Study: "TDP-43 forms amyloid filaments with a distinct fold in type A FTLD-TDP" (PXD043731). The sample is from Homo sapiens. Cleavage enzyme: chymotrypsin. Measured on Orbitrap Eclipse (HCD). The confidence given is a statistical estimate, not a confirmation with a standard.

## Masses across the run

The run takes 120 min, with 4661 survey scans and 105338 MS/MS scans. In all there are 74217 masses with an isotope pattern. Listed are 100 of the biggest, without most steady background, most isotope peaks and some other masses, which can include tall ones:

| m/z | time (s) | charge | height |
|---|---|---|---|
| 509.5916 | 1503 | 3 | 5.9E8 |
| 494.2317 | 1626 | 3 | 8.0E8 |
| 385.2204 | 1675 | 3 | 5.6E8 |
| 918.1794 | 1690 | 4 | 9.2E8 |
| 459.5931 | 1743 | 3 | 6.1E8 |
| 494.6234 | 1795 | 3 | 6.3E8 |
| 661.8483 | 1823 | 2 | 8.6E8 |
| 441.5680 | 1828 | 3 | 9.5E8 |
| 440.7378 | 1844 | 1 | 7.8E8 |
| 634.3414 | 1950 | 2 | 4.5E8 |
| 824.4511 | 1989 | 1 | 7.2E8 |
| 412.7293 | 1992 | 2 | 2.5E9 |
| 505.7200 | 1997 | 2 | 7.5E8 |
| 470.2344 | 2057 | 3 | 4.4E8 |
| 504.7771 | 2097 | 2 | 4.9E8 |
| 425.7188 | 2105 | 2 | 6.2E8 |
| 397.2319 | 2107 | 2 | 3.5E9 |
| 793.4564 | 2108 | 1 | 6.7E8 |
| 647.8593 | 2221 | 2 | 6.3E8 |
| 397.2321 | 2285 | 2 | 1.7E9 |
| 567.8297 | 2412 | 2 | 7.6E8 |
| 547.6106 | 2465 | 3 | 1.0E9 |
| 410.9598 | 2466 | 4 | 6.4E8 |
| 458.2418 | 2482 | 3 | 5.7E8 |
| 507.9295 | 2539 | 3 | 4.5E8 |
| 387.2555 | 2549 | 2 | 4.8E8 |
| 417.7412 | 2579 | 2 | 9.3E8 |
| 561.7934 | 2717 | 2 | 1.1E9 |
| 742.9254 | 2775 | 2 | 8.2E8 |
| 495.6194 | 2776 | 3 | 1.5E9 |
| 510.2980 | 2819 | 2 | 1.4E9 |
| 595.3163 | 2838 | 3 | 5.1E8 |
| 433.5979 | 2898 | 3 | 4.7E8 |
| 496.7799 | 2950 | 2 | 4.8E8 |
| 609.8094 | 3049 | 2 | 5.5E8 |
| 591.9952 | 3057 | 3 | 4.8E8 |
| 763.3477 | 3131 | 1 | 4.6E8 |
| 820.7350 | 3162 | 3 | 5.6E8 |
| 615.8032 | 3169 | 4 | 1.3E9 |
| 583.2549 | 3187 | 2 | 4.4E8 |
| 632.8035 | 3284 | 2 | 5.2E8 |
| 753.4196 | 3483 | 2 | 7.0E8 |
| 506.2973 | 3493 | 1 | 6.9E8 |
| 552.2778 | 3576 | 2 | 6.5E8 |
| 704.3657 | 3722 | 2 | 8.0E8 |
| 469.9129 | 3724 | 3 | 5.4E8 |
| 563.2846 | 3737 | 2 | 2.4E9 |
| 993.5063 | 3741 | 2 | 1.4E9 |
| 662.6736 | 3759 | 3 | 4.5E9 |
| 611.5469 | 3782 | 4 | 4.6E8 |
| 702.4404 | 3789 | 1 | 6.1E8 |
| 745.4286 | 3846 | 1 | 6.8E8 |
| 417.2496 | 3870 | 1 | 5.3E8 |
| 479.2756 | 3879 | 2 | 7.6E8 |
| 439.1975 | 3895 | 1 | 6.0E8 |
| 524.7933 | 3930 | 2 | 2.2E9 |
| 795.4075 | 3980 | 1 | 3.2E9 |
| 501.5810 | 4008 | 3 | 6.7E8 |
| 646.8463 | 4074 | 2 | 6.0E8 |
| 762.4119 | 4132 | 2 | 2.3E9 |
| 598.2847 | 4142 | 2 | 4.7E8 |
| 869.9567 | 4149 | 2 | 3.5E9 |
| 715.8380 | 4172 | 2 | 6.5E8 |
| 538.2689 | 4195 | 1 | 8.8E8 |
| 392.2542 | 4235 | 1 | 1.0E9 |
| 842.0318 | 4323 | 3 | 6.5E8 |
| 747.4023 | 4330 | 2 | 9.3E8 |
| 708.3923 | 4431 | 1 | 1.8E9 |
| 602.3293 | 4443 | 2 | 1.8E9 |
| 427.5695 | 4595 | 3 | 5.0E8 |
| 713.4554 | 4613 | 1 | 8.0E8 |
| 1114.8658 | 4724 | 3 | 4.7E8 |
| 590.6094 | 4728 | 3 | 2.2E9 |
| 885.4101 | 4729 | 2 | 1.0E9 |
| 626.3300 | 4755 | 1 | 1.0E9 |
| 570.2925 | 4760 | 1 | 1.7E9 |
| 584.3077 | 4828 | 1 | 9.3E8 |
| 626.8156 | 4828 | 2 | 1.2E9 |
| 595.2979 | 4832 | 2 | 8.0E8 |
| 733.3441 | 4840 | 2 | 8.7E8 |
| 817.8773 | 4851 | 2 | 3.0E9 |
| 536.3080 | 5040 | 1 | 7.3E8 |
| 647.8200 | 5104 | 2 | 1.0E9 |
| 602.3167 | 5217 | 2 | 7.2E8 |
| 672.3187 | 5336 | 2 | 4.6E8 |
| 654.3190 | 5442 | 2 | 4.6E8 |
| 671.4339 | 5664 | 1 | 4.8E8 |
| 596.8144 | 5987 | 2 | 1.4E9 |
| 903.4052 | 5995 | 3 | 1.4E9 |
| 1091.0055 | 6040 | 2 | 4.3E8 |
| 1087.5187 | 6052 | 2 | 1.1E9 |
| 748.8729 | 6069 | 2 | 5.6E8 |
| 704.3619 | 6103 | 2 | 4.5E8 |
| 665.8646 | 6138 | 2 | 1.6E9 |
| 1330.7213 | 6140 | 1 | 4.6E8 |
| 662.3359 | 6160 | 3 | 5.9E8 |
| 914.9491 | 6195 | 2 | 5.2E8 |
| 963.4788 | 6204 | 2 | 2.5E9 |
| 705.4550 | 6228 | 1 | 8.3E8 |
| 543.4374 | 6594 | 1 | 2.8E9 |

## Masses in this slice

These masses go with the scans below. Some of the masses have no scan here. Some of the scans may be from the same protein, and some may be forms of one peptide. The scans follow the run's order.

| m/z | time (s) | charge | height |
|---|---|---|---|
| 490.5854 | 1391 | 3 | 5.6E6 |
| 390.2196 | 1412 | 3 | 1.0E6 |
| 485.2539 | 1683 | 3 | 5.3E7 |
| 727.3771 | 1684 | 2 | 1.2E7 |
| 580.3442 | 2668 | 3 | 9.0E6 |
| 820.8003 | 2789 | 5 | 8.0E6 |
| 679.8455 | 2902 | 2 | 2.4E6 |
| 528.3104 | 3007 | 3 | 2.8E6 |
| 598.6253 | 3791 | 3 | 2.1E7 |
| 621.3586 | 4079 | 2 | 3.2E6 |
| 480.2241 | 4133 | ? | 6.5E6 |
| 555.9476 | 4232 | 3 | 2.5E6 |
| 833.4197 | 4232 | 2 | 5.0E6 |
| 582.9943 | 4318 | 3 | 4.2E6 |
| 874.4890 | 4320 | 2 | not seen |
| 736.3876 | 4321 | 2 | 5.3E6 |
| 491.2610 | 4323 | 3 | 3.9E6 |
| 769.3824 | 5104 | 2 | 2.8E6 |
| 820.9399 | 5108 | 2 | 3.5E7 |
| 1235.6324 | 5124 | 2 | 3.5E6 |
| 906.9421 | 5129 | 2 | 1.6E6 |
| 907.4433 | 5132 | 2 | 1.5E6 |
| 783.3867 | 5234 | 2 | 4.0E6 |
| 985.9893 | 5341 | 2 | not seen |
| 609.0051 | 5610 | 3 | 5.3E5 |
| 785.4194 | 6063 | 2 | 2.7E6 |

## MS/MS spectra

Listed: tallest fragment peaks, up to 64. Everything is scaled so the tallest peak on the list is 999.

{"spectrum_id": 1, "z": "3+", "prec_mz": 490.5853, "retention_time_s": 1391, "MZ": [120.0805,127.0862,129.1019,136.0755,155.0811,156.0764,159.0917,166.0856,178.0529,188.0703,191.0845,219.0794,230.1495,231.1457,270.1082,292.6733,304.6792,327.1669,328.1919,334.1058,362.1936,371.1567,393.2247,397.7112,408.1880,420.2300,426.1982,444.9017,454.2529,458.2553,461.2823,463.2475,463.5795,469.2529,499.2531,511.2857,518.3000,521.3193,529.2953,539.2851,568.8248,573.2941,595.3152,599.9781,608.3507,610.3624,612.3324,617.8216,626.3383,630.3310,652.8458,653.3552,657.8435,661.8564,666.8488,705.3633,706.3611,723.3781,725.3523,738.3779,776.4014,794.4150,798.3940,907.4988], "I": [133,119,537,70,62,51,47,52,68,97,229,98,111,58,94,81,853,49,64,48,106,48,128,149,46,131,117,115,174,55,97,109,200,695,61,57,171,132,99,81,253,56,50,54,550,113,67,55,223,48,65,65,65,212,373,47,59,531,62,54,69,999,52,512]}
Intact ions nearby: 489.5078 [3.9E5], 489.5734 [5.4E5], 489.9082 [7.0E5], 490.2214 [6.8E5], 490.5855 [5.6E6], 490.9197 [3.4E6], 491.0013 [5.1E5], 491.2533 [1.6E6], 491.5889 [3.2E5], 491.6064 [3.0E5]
Best hit: M(ox)ADTKIADSKRAF
Reliability: 99%
Source protein: Flotillin-2 (FLOT2, Q14254)
Peak annotations: 120.0805 immonium F, 155.0811 b2-CH4SO, 166.0856 y1, 191.0845 a2, 219.0794 b2, 230.1495 int. TK, 270.1082 b3-CH4SO, 304.6792 y5²⁺, 334.1058 b3, 362.1936 y6²⁺, 371.1567 b4-CH4SO, 393.2247 y3, 397.7112 y7²⁺, 454.2529 y8²⁺, 469.2529 prec-CH4SO³⁺, 499.2531 b5-CH4SO, 518.3000 y9²⁺, 521.3193 y4, 568.8248 y10²⁺, 608.3507 y5, 612.3324 b6-CH4SO, 617.8216 y11-NH3²⁺, 626.3383 y11²⁺, 661.8564 y12²⁺, 705.3633 y6-H2O, 723.3781 y6, 776.4014 y7-H2O, 794.4150 y7, 798.3940 b8-CH4SO, 907.4988 y8

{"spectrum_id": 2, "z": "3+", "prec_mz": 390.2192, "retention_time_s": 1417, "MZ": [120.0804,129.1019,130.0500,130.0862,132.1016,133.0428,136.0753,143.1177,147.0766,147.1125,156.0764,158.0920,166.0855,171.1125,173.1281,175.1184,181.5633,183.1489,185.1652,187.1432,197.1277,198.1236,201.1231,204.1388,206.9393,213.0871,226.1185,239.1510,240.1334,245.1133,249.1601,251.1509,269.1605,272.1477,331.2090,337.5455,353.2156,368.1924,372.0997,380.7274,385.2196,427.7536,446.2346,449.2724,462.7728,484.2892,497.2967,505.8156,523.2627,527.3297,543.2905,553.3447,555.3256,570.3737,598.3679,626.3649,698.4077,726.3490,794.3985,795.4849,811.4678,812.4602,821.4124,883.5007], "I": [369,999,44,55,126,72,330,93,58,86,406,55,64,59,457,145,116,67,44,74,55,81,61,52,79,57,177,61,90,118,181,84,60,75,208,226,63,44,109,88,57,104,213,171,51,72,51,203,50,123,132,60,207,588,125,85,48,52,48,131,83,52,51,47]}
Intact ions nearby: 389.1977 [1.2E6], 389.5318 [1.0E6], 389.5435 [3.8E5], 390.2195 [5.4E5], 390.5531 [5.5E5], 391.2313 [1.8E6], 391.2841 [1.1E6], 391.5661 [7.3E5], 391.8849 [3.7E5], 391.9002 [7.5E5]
Best hit: VREVAAPDVGR
Reliability: 99%
Source protein: Flotillin-2 (FLOT2, Q14254)
Peak annotations: 120.0804 b2-NH3²⁺, 158.0920 y1-NH3, 175.1184 y1, 239.1510 b2-NH3, 240.1334 int. AAP, 269.1605 b5-H2O²⁺, 272.1477 y5²⁺, 331.2090 y3, 368.1924 b3-NH3, 385.2196 b3, 446.2346 y4, 484.2892 b4, 527.3297 a5, 543.2905 y5, 555.3256 b5, 598.3679 a6, 626.3649 b6, 821.4124 b8-NH3

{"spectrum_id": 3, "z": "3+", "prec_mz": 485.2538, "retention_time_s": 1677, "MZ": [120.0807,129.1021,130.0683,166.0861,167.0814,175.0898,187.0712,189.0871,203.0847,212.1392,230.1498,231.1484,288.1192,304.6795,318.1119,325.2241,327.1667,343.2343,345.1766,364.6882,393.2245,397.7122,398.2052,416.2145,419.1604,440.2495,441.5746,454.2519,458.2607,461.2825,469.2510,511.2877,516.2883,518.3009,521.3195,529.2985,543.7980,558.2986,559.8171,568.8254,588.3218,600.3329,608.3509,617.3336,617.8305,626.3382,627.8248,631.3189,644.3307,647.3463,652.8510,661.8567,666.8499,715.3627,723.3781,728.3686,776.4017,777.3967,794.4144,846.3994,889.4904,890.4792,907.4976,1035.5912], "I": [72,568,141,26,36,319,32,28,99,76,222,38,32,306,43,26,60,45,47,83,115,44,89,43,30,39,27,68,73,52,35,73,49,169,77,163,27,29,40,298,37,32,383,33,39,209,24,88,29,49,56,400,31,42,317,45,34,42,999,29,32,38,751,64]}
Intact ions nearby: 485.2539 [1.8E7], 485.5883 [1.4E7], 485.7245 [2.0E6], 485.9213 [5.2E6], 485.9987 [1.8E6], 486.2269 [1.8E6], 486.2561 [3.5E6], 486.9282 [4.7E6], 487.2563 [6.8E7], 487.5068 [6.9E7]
Compared with scan 1, this peptide measures about 15.99 Da lighter. The peaks in common include scan 1's y7, y7²⁺, y8, y8²⁺, y9²⁺, y10²⁺, y11²⁺ and y12²⁺. Moved by the same mass: that scan's b2 to 203.0847, b3 to 318.1119.
Best hit: MADTKIADSKRAF
Reliability: 99%
Source protein: Flotillin-2 (FLOT2, Q14254)
Peak annotations: 120.0807 immonium F, 166.0861 y1, 175.0898 a2, 187.0712 int. AD, 203.0847 b2, 212.1392 int. TK-H2O, 230.1498 int. TK, 288.1192 int. ADT, 304.6795 y5²⁺, 318.1119 b3, 325.2241 int. TKI-H2O, 327.1667 int. DTK-H2O, 343.2343 int. TKI, 345.1766 int. DTK, 393.2245 y3, 397.7122 y7²⁺, 416.2145 int. ADTK, 419.1604 b4, 441.5746 y12³⁺, 454.2519 y8²⁺, 458.2607 int. DTKI, 518.3009 y9²⁺, 521.3195 y4, 559.8171 y10-H2O²⁺, 568.8254 y10²⁺, 608.3509 y5, 617.3336 y11-H2O²⁺, 617.8305 y11-NH3²⁺, 626.3382 y11²⁺, 652.8510 y12-H2O²⁺, 661.8567 y12²⁺, 723.3781 y6, 776.4017 y7-H2O, 794.4144 y7, 846.3994 b8, 889.4904 y8-H2O, 890.4792 y8-NH3, 907.4976 y8, 1035.5912 y9

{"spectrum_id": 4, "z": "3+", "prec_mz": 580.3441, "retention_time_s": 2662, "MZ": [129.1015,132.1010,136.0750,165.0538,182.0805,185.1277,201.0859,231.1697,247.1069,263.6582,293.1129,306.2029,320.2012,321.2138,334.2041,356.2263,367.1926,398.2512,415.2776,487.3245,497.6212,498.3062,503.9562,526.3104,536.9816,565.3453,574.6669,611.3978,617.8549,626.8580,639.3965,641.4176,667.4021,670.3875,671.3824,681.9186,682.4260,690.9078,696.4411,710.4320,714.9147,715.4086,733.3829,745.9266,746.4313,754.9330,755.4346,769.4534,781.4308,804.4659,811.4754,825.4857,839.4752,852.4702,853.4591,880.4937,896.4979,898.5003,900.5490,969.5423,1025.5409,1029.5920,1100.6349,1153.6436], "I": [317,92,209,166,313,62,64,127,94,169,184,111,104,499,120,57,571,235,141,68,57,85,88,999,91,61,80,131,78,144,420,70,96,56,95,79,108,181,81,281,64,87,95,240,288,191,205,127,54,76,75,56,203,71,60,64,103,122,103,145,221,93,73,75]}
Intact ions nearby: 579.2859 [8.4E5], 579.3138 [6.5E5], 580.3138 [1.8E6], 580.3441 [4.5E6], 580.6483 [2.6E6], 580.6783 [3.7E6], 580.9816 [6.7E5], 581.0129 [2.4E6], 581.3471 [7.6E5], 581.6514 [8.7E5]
Best hit: RIQQIAEGEKVKQVL
Reliability: 99%
Source protein: Flotillin-2 (FLOT2, Q14254)
Peak annotations: 132.1010 y1, 185.1277 int. IA, 201.0859 int. AE, 231.1697 y2, 263.6582 b4²⁺, 320.2012 b5²⁺, 398.2512 b3, 487.3245 y4, 526.3104 b4, 574.6669 prec-NH3³⁺, 611.3978 a5, 617.8549 b11-H2O²⁺, 626.8580 b11²⁺, 639.3965 b5, 690.9078 b12²⁺, 710.4320 b6, 745.9266 b13-H2O²⁺, 746.4313 b13-H2O²⁺ M+1, 754.9330 b13²⁺, 755.4346 b13²⁺ M+1, 804.4659 b14²⁺, 811.4754 a7, 839.4752 b7, 896.4979 b8, 900.5490 y8, 1025.5409 b9, 1029.5920 y9, 1100.6349 y10, 1153.6436 b10

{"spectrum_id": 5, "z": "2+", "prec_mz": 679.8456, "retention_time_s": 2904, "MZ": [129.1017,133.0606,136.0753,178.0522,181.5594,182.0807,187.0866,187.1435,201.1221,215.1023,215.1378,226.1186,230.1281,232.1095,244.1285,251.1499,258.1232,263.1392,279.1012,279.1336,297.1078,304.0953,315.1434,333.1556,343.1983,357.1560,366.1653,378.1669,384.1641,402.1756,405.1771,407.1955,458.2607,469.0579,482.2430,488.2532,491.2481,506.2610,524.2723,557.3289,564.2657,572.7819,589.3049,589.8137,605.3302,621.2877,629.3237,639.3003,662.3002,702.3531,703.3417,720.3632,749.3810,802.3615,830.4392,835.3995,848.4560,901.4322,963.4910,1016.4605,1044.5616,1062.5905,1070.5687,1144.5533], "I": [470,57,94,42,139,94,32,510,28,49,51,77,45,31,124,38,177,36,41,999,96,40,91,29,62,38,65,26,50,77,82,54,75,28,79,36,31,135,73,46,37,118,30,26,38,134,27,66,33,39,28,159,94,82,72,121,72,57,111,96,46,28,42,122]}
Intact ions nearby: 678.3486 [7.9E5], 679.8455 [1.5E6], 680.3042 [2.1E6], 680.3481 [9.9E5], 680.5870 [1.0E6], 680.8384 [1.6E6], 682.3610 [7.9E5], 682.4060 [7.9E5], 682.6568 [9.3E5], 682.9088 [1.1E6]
Best hit: TIKDVYDKVDY
Reliability: 99%
Source protein: Flotillin-2 (FLOT2, Q14254)
Peak annotations: 136.0753 immonium Y, 182.0807 y1, 187.1435 a2, 215.1378 b2, 279.1012 y2-H2O, 297.1078 y2, 343.1983 int. KDV, 378.1669 y3-H2O, 407.1955 int. YDK, 458.2607 b4, 506.2610 y4-H2O, 524.2723 y4, 557.3289 b5, 564.2657 y9-NH3²⁺, 572.7819 y9²⁺, 589.3049 b10²⁺, 621.2877 y5-H2O, 629.3237 y10²⁺, 639.3003 y5, 802.3615 y6, 901.4322 y7, 1016.4605 y8, 1044.5616 b9-H2O, 1062.5905 b9, 1144.5533 y9

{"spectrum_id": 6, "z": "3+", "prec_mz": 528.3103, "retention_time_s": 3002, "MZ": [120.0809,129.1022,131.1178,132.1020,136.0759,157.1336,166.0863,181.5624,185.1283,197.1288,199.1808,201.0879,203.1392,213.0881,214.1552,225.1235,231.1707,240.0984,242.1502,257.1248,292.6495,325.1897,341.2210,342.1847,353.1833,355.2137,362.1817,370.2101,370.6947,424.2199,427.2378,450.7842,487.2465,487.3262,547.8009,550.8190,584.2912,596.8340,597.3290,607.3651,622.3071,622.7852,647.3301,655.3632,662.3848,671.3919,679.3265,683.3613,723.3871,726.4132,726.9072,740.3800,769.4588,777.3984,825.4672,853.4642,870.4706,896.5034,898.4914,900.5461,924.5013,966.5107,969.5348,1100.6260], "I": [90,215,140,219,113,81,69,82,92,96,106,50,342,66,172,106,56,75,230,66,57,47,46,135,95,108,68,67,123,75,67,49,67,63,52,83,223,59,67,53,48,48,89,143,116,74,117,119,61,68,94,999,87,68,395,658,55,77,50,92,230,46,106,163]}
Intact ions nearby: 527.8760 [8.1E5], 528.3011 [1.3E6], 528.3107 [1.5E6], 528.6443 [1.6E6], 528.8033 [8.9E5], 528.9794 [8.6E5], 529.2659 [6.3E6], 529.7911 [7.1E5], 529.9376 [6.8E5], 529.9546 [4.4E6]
Against scan 4, this peptide measures about 156.10 Da lighter. The peaks in common include that scan's y1, y2, y4, y8 and y10. Moved by the same mass, divided by the ion's charge: scan 4's b3 to 242.1502 (b2 here), b4 to 370.2101 (b3 here), b7 to 683.3613 (b6 here), b8 to 740.3800 (b7 here), b14²⁺ to 726.4132 (b13²⁺ here).
Best hit: IQQIAEGEKVKQVL
Reliability: 99%
Source protein: Flotillin-2 (FLOT2, Q14254)
Peak annotations: 132.1020 y1, 214.1552 a2, 225.1235 b2-NH3, 231.1707 y2, 242.1502 b2, 341.2210 y3-H2O, 353.1833 b3-NH3, 370.2101 b3, 450.7842 y8²⁺, 487.3262 y4, 550.8190 y10²⁺, 607.3651 y11²⁺, 662.3848 y12-H2O²⁺, 671.3919 y12²⁺, 683.3613 b6, 726.4132 b13²⁺, 726.9072 y13-NH3²⁺, 740.3800 b7, 900.5461 y8, 1100.6260 y10

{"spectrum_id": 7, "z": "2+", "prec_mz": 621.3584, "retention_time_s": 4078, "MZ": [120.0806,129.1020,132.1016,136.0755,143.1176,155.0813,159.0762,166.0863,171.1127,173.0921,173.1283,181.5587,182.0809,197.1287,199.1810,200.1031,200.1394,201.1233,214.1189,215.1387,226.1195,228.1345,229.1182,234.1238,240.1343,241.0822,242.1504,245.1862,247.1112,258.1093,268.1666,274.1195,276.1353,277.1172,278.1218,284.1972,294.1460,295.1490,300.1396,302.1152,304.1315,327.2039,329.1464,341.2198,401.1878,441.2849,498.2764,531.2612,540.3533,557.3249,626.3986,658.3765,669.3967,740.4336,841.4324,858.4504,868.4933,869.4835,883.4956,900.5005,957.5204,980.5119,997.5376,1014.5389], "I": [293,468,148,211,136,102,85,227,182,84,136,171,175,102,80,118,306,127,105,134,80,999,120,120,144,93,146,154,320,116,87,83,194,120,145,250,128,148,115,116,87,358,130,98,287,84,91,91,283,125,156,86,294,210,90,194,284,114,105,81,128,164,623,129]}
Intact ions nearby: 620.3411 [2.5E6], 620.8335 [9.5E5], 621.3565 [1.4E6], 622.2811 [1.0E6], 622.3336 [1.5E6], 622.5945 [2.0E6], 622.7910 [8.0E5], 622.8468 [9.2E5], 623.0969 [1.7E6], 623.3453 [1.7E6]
Best hit: KQIAVEAQEIL
Reliability: 99%
Source protein: Flotillin-2 (FLOT2, Q14254)
Peak annotations: 132.1016 y1, 240.1343 b2-NH3, 245.1862 y2, 284.1972 int. IAV, 329.1464 int. EAQ, 441.2849 b4, 540.3533 b5, 669.3967 b6, 740.4336 b7, 868.4933 b8, 980.5119 b9-NH3, 997.5376 b9

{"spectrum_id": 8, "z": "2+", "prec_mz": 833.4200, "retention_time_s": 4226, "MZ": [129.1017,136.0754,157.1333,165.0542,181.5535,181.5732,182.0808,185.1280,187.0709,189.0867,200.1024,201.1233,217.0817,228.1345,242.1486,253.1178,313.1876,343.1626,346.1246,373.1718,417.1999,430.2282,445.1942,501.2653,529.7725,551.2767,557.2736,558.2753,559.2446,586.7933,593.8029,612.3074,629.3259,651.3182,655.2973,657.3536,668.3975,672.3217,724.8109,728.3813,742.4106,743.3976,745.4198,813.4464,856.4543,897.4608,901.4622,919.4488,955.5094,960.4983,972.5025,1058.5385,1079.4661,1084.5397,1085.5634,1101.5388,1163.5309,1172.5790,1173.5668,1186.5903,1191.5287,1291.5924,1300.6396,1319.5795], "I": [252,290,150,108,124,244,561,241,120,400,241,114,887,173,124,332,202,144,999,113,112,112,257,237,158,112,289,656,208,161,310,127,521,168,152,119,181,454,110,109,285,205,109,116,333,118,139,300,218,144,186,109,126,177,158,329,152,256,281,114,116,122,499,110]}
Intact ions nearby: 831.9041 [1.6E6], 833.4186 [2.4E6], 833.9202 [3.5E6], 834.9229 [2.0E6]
Best hit: SEEVNIKTAEAQLAY
Reliability: 99%
Source protein: Flotillin-2 (FLOT2, Q14254)
Peak annotations: 136.0754 immonium Y, 157.1333 int. LA-CO, 182.0808 y1, 185.1280 int. LA, 189.0867 a2, 200.1024 int. AQ, 217.0817 b2, 228.1345 int. NI, 242.1486 int. QL, 253.1178 y2, 313.1876 int. AQL, 343.1626 int. EVN, 346.1246 b3, 373.1718 int. TAEA, 417.1999 a4, 430.2282 int. KTAE, 445.1942 b4, 551.2767 b10²⁺, 559.2446 b5, 586.7933 b11²⁺, 655.2973 b6-NH3, 672.3217 b6, 901.4622 b8, 972.5025 b9, 1101.5388 b10, 1172.5790 b11, 1300.6396 b12

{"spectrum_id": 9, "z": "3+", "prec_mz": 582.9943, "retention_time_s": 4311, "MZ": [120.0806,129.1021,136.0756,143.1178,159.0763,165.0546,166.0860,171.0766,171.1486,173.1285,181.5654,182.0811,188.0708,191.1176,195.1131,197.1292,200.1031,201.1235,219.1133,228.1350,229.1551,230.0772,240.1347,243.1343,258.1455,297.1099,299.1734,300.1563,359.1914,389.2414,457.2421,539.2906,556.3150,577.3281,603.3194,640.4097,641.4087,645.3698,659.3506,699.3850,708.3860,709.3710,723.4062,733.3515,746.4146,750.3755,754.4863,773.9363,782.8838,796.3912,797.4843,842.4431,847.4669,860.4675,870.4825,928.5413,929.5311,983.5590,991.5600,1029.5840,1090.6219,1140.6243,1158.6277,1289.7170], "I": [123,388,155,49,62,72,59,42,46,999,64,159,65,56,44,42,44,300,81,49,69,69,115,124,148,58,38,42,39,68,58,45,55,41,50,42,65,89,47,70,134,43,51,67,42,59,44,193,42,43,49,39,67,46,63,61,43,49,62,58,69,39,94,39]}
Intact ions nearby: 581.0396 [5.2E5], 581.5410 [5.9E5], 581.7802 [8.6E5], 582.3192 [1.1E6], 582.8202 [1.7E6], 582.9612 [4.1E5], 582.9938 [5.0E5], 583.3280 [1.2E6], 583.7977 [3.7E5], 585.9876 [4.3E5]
Best hit: TVTGVAQVKIMTEKEL
Reliability: 99%
Source protein: Flotillin-2 (FLOT2, Q14254)
Peak annotations: 173.1285 a2, 201.1235 b2, 228.1350 int. GVA, 240.1347 int. VTG-H2O, 243.1343 y2-H2O, 258.1455 int. VTG, 299.1734 int. VAQ, 359.1914 b4, 389.2414 y3, 556.3150 b11-NH3²⁺, 577.3281 prec-NH3³⁺, 645.3698 y11²⁺, 723.4062 y13²⁺, 733.3515 y6-NH3, 750.3755 y6, 773.9363 y14²⁺, 991.5600 y8, 1090.6219 y9, 1289.7170 y11

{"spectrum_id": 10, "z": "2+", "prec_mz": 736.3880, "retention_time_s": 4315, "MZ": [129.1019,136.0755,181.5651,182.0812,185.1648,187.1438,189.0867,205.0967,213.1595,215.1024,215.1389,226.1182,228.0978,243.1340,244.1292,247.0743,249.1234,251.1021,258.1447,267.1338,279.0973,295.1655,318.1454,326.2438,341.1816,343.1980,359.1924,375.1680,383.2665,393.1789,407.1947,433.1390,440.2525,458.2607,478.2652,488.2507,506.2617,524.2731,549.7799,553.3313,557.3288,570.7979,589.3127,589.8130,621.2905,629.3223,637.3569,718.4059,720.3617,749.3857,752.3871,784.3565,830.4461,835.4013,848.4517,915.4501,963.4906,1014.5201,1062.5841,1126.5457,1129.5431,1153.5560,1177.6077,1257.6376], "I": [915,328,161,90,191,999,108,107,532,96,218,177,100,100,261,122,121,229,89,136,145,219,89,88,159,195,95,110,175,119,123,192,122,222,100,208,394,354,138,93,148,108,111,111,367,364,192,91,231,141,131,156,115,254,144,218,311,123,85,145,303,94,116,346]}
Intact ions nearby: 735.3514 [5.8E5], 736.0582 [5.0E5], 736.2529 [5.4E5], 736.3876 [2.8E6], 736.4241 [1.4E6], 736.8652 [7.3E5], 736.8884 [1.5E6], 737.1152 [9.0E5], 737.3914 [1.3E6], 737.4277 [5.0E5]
Against scan 5, the neutral mass is about 113.08 Da heavier. Recurring here: scan 5's b2, b4, b5, b9 and b10²⁺. Moved by the same mass: that scan's y1 to 295.1655 (y2 here), y4 to 637.3569 (y5 here), y5 to 752.3871 (y6 here), y6 to 915.4501 (y7 here), y7 to 1014.5201 (y8 here).
Best hit: TIKDVYDKVDYL
Reliability: 99%
Source protein: Flotillin-2 (FLOT2, Q14254)
Peak annotations: 136.0755 immonium Y, 187.1438 a2, 215.1389 b2, 295.1655 y2, 343.1980 int. KDV, 407.1947 int. YDK, 440.2525 b4-H2O, 458.2607 b4, 506.2617 int. KDVY, 557.3288 b5, 589.3127 b10²⁺, 589.8130 b10²⁺ M+1, 629.3223 y10²⁺, 637.3569 y5, 752.3871 y6, 915.4501 y7, 1014.5201 y8, 1062.5841 b9, 1129.5431 y9, 1177.6077 b10, 1257.6376 y10

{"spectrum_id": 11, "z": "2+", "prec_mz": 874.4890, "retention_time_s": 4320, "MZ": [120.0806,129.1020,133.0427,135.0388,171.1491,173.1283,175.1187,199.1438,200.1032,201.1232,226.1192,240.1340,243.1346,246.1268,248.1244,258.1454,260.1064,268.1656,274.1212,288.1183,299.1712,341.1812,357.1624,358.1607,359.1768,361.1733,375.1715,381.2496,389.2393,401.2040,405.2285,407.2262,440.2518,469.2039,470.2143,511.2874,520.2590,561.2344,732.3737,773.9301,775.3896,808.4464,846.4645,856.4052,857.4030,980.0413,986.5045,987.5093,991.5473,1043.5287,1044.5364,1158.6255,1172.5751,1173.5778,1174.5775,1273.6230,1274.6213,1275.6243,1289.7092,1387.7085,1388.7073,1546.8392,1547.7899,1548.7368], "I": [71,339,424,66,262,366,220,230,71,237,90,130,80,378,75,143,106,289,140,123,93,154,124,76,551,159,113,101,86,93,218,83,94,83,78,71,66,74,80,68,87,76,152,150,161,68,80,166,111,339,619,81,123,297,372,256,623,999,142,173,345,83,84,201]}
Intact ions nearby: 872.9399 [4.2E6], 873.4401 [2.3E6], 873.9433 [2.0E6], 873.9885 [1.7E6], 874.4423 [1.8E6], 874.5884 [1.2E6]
Best hit: TVTGVAQVKIMTEKEL isolated at M+1
Reliability: 85%
Source protein: Flotillin-2 (FLOT2, Q14254)
Peak annotations: 173.1283 a2, 201.1232 b2, 243.1346 y2-H2O, 341.1812 b4-H2O, 389.2393 y3, 440.2518 b5-H2O, 511.2874 b6-H2O, 773.9301 y14²⁺, 808.4464 b15²⁺, 991.5473 y8, 1289.7092 y11, 1546.8392 y14

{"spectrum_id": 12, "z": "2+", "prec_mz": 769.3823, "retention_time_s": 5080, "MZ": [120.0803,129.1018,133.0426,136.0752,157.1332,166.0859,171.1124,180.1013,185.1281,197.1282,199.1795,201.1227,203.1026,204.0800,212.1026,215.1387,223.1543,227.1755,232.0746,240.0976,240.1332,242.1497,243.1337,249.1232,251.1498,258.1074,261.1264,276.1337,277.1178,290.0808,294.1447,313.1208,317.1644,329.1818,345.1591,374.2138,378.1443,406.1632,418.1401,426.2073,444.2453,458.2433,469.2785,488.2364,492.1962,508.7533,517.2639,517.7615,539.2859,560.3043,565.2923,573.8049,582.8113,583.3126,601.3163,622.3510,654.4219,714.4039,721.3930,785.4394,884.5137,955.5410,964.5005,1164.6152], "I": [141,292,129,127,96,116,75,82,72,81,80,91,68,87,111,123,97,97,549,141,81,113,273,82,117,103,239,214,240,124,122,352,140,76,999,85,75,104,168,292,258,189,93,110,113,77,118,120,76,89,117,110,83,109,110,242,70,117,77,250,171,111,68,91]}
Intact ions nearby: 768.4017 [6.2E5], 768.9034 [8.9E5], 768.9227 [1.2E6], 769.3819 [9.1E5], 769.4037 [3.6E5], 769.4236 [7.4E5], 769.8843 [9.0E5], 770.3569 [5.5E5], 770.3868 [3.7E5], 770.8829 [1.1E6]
Best hit: TEKELLAVAC(cam)EQF
Reliability: 99%
Source protein: Flotillin-2 (FLOT2, Q14254)
Peak annotations: 120.0803 immonium F, 133.0426 immonium C(cam), 166.0859 y1, 203.1026 a2, 276.1337 y2-H2O, 277.1178 y2-NH3, 294.1447 y2, 406.1632 y3-NH3, 469.2785 b9-H2O²⁺, 488.2364 b4, 583.3126 b5-H2O, 601.3163 b5, 714.4039 b6, 785.4394 b7, 884.5137 b8, 955.5410 b9

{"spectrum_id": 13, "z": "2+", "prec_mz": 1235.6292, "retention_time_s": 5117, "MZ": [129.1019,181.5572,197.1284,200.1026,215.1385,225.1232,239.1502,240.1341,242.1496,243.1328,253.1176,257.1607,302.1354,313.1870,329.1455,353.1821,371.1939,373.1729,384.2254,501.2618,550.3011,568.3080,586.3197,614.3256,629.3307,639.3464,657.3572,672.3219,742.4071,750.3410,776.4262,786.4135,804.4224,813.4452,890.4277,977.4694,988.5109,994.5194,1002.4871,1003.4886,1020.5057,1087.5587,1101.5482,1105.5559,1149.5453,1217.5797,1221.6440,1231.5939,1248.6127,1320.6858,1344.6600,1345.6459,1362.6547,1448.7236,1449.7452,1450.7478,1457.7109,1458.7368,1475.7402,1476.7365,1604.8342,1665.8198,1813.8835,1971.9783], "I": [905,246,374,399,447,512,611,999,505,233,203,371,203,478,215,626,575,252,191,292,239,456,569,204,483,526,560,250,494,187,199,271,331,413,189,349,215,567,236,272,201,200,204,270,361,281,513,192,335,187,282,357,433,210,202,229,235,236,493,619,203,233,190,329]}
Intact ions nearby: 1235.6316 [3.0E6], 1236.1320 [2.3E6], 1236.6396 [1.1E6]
Best hit: ELQKSAFSEEVNIKTAEAQLAY isolated at M+1
Reliability: 99%
Source protein: Flotillin-2 (FLOT2, Q14254)
Peak annotations: 200.1026 int. AQ, 215.1385 a2, 225.1232 b2-H2O, 242.1496 int. LQ, 243.1328 b2, 253.1176 y2, 257.1607 int. QK, 302.1354 int. TAE, 313.1870 int. AQL, 329.1455 int. EAQ, 353.1821 b3-H2O, 371.1939 b3, 373.1729 int. TAEA, 384.2254 int. AQLA, 568.3080 b5-H2O, 586.3197 b5, 639.3464 b6-H2O, 657.3572 b6, 776.4262 a7, 786.4135 b7-H2O, 804.4224 b7, 977.4694 y18-NH3²⁺, 988.5109 b18²⁺, 994.5194 y9, 1002.4871 b9-H2O, 1003.4886 b9-NH3, 1020.5057 b9, 1105.5559 y20-NH3²⁺, 1149.5453 b10, 1221.6440 y11, 1231.5939 b11-NH3, 1248.6127 b11, 1344.6600 b12-H2O, 1345.6459 b12-NH3, 1362.6547 b12, 1449.7452 y13, 1450.7478 y13 M+1, 1457.7109 b13-H2O, 1458.7368 b13-NH3, 1475.7402 b13, 1476.7365 b13 M+1, 1665.8198 y15

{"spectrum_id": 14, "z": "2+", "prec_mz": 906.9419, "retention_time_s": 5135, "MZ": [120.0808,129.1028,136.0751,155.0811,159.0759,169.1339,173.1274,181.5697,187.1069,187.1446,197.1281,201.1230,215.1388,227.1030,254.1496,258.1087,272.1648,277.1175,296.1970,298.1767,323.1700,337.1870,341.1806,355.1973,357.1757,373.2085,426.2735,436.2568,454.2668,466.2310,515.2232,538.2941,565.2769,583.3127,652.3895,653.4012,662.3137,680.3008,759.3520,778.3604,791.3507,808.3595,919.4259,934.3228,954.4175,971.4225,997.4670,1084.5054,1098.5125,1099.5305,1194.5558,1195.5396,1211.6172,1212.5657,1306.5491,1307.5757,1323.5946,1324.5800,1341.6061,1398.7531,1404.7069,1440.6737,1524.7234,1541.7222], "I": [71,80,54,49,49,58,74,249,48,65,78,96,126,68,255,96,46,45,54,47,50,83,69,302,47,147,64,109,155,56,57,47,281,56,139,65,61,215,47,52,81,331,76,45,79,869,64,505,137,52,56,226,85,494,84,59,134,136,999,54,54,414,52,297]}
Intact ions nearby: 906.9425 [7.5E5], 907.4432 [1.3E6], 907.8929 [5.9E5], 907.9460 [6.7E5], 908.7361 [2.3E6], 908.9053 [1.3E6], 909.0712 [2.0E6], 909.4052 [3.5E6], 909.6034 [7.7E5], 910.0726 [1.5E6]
Best hit: GTLTVEQIYQDRDQF
Reliability: 99%
Source protein: Flotillin-2 (FLOT2, Q14254)
Peak annotations: 120.0808 immonium F, 136.0751 immonium Y, 159.0759 b2, 173.1274 int. TV-CO, 187.1446 int. TL-CO, 197.1281 int. TL-H2O, 201.1230 int. TV, 215.1388 int. TL, 254.1496 b3-H2O, 258.1087 int. EQ, 277.1175 y2-NH3, 355.1973 b4-H2O, 357.1757 int. VEQ, 373.2085 b4, 454.2668 b5-H2O, 515.2232 int. QDRD, 565.2769 y4, 583.3127 b6-H2O, 680.3008 y5, 808.3595 y6, 971.4225 y7, 1084.5054 y8, 1194.5558 y9-H2O, 1195.5396 y9-NH3, 1212.5657 y9, 1323.5946 y10-H2O, 1324.5800 y10-NH3, 1341.6061 y10, 1404.7069 b12, 1440.6737 y11, 1541.7222 y12

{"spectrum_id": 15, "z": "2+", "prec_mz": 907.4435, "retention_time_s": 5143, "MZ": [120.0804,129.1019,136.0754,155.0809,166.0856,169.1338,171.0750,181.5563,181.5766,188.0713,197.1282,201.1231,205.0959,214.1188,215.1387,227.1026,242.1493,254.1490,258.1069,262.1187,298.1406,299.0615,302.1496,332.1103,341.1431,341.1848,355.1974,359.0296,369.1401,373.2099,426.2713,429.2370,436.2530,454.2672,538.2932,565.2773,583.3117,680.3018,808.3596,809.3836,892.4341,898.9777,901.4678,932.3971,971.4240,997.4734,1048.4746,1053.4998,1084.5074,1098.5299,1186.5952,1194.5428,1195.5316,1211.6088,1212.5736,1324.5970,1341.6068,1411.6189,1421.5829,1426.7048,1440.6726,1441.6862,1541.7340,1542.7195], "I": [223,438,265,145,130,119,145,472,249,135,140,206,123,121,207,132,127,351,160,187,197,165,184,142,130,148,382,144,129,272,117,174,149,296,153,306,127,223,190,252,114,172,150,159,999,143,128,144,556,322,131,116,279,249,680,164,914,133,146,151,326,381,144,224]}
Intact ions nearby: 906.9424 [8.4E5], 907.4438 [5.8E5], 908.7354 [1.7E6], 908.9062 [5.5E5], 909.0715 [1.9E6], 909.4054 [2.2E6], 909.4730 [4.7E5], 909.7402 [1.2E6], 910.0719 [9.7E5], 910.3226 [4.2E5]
Best hit: GTLTVEQIYQDRDQF isolated at M+1
Reliability: 99%
Source protein: Flotillin-2 (FLOT2, Q14254)
Peak annotations: 120.0804 immonium F, 136.0754 immonium Y, 166.0856 y1, 197.1282 int. TL-H2O, 201.1231 int. TV, 215.1387 int. TL, 242.1493 int. QI, 254.1490 b3-H2O, 258.1069 int. EQ, 355.1974 b4-H2O, 373.2099 b4, 454.2672 b5-H2O, 565.2773 y4, 583.3117 b6-H2O, 680.3018 y5, 808.3596 y6, 971.4240 y7, 1084.5074 y8, 1194.5428 y9-H2O, 1195.5316 y9-NH3, 1212.5736 y9, 1324.5970 y10-NH3, 1341.6068 y10, 1440.6726 y11, 1441.6862 y11 M+1, 1541.7340 y12

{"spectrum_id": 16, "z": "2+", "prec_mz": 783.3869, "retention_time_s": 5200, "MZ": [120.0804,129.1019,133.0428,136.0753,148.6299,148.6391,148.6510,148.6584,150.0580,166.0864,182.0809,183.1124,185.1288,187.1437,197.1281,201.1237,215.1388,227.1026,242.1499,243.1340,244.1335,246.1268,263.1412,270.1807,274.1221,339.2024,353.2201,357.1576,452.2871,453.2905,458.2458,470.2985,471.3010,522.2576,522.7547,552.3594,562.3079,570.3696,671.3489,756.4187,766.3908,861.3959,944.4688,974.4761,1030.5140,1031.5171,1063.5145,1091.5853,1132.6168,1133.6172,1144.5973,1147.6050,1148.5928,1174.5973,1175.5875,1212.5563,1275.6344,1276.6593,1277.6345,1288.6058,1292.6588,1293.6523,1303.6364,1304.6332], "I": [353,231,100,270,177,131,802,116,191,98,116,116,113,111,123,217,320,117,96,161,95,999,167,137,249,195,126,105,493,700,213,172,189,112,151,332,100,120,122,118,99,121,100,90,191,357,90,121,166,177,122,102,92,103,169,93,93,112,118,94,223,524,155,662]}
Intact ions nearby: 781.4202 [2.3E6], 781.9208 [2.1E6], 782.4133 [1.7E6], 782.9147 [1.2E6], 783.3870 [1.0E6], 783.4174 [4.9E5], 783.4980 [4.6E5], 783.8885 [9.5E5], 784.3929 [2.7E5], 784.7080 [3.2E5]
Best hit: C(cam)ISDTQRISLEIM
Reliability: 80%
Source protein: Flotillin-2 (FLOT2, Q14254), if the peptide is right
Peak annotations: 133.0428 a1, 150.0580 y1, 246.1268 a2, 263.1412 y2, 274.1221 b2, 522.2576 b9-H2O²⁺, 861.3959 b7, 974.4761 b8, 1174.5973 b10, 1275.6344 y11-NH3, 1292.6588 y11, 1303.6364 b11

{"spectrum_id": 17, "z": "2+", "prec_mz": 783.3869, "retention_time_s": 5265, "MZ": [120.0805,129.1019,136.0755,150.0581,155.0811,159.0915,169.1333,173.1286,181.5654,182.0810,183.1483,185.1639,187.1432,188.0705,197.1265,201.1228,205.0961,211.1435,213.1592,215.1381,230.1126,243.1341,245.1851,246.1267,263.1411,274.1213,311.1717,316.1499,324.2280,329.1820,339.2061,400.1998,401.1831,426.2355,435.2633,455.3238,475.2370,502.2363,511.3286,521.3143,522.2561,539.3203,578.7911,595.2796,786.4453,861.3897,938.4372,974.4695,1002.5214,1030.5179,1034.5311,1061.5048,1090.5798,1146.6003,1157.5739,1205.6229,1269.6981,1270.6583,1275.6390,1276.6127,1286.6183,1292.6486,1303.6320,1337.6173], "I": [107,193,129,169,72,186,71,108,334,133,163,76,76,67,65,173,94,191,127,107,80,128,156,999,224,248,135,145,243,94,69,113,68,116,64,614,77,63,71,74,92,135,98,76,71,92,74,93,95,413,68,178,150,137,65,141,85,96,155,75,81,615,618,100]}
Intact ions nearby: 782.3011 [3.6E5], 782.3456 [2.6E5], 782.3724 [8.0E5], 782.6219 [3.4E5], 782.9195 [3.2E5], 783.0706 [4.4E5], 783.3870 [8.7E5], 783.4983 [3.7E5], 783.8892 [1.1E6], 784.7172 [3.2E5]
Best hit: C(cam)ISDTQRISLEIM
Reliability: 99%
Source protein: Flotillin-2 (FLOT2, Q14254)
Peak annotations: 150.0581 y1, 246.1267 a2, 263.1411 y2, 274.1213 b2, 316.1499 int. ISD, 522.2561 b9-H2O²⁺, 578.7911 b10-H2O²⁺, 861.3897 b7, 974.4695 b8, 1061.5048 b9, 1090.5798 y9, 1157.5739 b10-NH3, 1205.6229 y10, 1275.6390 y11-NH3, 1286.6183 b11-NH3, 1292.6486 y11, 1303.6320 b11

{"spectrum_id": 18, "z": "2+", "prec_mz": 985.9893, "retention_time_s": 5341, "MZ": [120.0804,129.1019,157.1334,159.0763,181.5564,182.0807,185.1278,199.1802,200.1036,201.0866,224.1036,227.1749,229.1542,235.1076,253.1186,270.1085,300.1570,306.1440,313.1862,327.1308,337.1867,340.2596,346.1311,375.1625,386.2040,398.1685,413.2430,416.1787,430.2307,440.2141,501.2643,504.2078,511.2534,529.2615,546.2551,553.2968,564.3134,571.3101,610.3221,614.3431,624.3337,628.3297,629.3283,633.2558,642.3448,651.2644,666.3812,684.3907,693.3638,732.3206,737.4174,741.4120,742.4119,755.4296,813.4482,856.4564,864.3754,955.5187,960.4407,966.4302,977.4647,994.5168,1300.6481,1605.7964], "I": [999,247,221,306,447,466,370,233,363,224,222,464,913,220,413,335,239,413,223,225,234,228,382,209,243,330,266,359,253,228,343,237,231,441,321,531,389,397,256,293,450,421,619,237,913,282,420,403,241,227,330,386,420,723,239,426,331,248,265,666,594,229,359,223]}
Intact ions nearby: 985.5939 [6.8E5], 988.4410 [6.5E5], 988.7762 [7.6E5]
Compared with scan 8, this peptide measures about 305.14 Da heavier. Shared peaks include scan 8's y1 and y2. Moved by the same mass: that scan's b3 to 651.2644 (b6 here), b5 to 864.3754 (b8 here), b6 to 977.4647 (b9 here), b12 to 1605.7964 (b15 here).
Best hit: SAFSEEVNIKTAEAQLAY
Reliability: 90%
Source protein: Flotillin-2 (FLOT2, Q14254)
Peak annotations: 120.0804 immonium F, 159.0763 b2, 182.0807 y1, 235.1076 y2-H2O, 253.1186 y2, 306.1440 b3, 313.1862 int. AQL, 375.1625 b4-H2O, 430.2307 int. KTAE, 504.2078 b5-H2O, 633.2558 b6-H2O, 651.2644 b6, 732.3206 b7-H2O, 864.3754 b8, 960.4407 b9-NH3, 977.4647 b9, 994.5168 y9, 1605.7964 b15

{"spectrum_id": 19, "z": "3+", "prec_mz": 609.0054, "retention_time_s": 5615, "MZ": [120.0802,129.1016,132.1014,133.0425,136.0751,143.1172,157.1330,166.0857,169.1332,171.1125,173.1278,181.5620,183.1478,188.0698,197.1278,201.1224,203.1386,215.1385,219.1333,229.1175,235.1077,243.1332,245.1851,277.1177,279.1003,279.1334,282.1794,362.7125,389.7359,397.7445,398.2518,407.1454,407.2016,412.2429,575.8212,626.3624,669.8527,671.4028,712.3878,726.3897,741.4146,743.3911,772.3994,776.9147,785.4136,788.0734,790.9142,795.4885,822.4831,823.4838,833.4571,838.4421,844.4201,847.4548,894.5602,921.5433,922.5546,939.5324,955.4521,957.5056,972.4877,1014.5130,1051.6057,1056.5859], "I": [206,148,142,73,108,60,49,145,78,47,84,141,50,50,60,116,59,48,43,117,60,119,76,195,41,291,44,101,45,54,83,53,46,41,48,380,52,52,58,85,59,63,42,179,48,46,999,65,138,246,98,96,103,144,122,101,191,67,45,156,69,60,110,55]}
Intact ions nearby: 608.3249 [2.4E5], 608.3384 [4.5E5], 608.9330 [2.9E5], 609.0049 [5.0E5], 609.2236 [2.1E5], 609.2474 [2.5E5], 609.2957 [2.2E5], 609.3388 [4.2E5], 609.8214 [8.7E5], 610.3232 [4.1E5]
Best hit: VREVAAPDVGRMGIEIL
Reliability: 99%
Source protein: Flotillin-2 (FLOT2, Q14254)
Peak annotations: 120.0802 b2-NH3²⁺, 132.1014 y1, 245.1851 y2, 575.8212 b11²⁺, 626.3624 b6, 669.8527 b13²⁺, 712.3878 y14-NH3²⁺, 726.3897 b14²⁺, 776.9147 y15-NH3²⁺, 785.4136 y15²⁺, 790.9142 b15²⁺, 838.4421 b8, 847.4548 b16²⁺

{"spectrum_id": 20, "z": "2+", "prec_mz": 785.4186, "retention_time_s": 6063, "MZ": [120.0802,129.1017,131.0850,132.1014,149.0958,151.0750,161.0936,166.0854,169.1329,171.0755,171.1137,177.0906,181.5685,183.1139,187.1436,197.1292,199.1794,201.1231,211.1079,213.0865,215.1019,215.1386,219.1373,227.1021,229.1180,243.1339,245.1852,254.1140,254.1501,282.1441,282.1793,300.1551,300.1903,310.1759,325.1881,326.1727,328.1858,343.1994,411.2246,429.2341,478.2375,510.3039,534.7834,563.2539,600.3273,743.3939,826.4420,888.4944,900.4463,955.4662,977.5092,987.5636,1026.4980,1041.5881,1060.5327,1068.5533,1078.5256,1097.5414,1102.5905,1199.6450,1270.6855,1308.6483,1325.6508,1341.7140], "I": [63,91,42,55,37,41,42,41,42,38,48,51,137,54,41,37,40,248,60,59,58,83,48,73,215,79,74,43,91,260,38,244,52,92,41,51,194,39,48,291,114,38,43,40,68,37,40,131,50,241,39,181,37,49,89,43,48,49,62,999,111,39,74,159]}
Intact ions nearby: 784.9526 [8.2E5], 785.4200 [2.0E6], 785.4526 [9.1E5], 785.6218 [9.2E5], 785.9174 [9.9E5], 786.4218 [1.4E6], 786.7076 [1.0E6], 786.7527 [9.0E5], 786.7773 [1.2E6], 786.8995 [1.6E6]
Best hit: EVAAPDVGRMGIEIL
Reliability: 99%
Source protein: Flotillin-2 (FLOT2, Q14254)
Peak annotations: 132.1014 y1, 171.1137 int. VA, 201.1231 a2, 211.1079 b2-H2O, 213.0865 int. PD, 215.1019 int. DV, 215.1386 int. IE-CO, 229.1180 b2, 243.1339 int. IE, 245.1852 y2, 282.1441 b3-H2O, 300.1551 b3, 600.3273 y11²⁺, 888.4944 y8, 987.5636 y9, 1026.4980 b10, 1102.5905 y10, 1199.6450 y11, 1270.6855 y12, 1325.6508 b13, 1341.7140 y13

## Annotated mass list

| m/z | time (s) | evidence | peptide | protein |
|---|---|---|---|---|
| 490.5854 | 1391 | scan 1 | M(ox)ADTKIADSKRAF | FLOT2 |
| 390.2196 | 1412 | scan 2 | VREVAAPDVGR | FLOT2 |
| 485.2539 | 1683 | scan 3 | MADTKIADSKRAF | FLOT2 |
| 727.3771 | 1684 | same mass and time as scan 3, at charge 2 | MADTKIADSKRAF | FLOT2 |
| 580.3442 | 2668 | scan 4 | RIQQIAEGEKVKQVL | FLOT2 |
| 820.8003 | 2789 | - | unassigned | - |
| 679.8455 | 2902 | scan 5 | TIKDVYDKVDY | FLOT2 |
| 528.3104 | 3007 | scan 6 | IQQIAEGEKVKQVL | FLOT2 |
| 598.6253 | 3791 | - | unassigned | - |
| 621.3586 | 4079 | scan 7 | KQIAVEAQEIL | FLOT2 |
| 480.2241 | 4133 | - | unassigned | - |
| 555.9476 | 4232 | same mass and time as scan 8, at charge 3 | SEEVNIKTAEAQLAY | FLOT2 |
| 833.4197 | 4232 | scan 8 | SEEVNIKTAEAQLAY | FLOT2 |
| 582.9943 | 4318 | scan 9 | TVTGVAQVKIMTEKEL | FLOT2 |
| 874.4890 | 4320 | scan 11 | TVTGVAQVKIMTEKEL isolated at M+1 | FLOT2 |
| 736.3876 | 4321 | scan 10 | TIKDVYDKVDYL | FLOT2 |
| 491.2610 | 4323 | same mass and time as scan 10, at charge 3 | TIKDVYDKVDYL | FLOT2 |
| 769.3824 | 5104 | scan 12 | TEKELLAVAC(cam)EQF | FLOT2 |
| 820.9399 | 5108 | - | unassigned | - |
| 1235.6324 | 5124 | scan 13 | ELQKSAFSEEVNIKTAEAQLAY isolated at M+1 | FLOT2 |
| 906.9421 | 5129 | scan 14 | GTLTVEQIYQDRDQF | FLOT2 |
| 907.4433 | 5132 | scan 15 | GTLTVEQIYQDRDQF isolated at M+1 | FLOT2 |
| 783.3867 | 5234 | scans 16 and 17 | C(cam)ISDTQRISLEIM | FLOT2 |
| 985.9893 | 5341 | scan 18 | SAFSEEVNIKTAEAQLAY | FLOT2 |
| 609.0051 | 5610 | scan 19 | VREVAAPDVGRMGIEIL | FLOT2 |
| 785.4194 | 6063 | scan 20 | EVAAPDVGRMGIEIL | FLOT2 |

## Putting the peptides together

- Scans 1, 2, 3, 4, 5, 6, 7, 8, 9, 10, 11, 12, 13, 14, 15, 17, 18, 19 and 20: 16 peptides of Flotillin-2 (FLOT2, Q14254). These scans cover residues 38-50, 68-91, 116-130, 134-150, 153-164, 207-241, 266-276 and 296-310 of its 428 residues. Scan 16 may belong here too.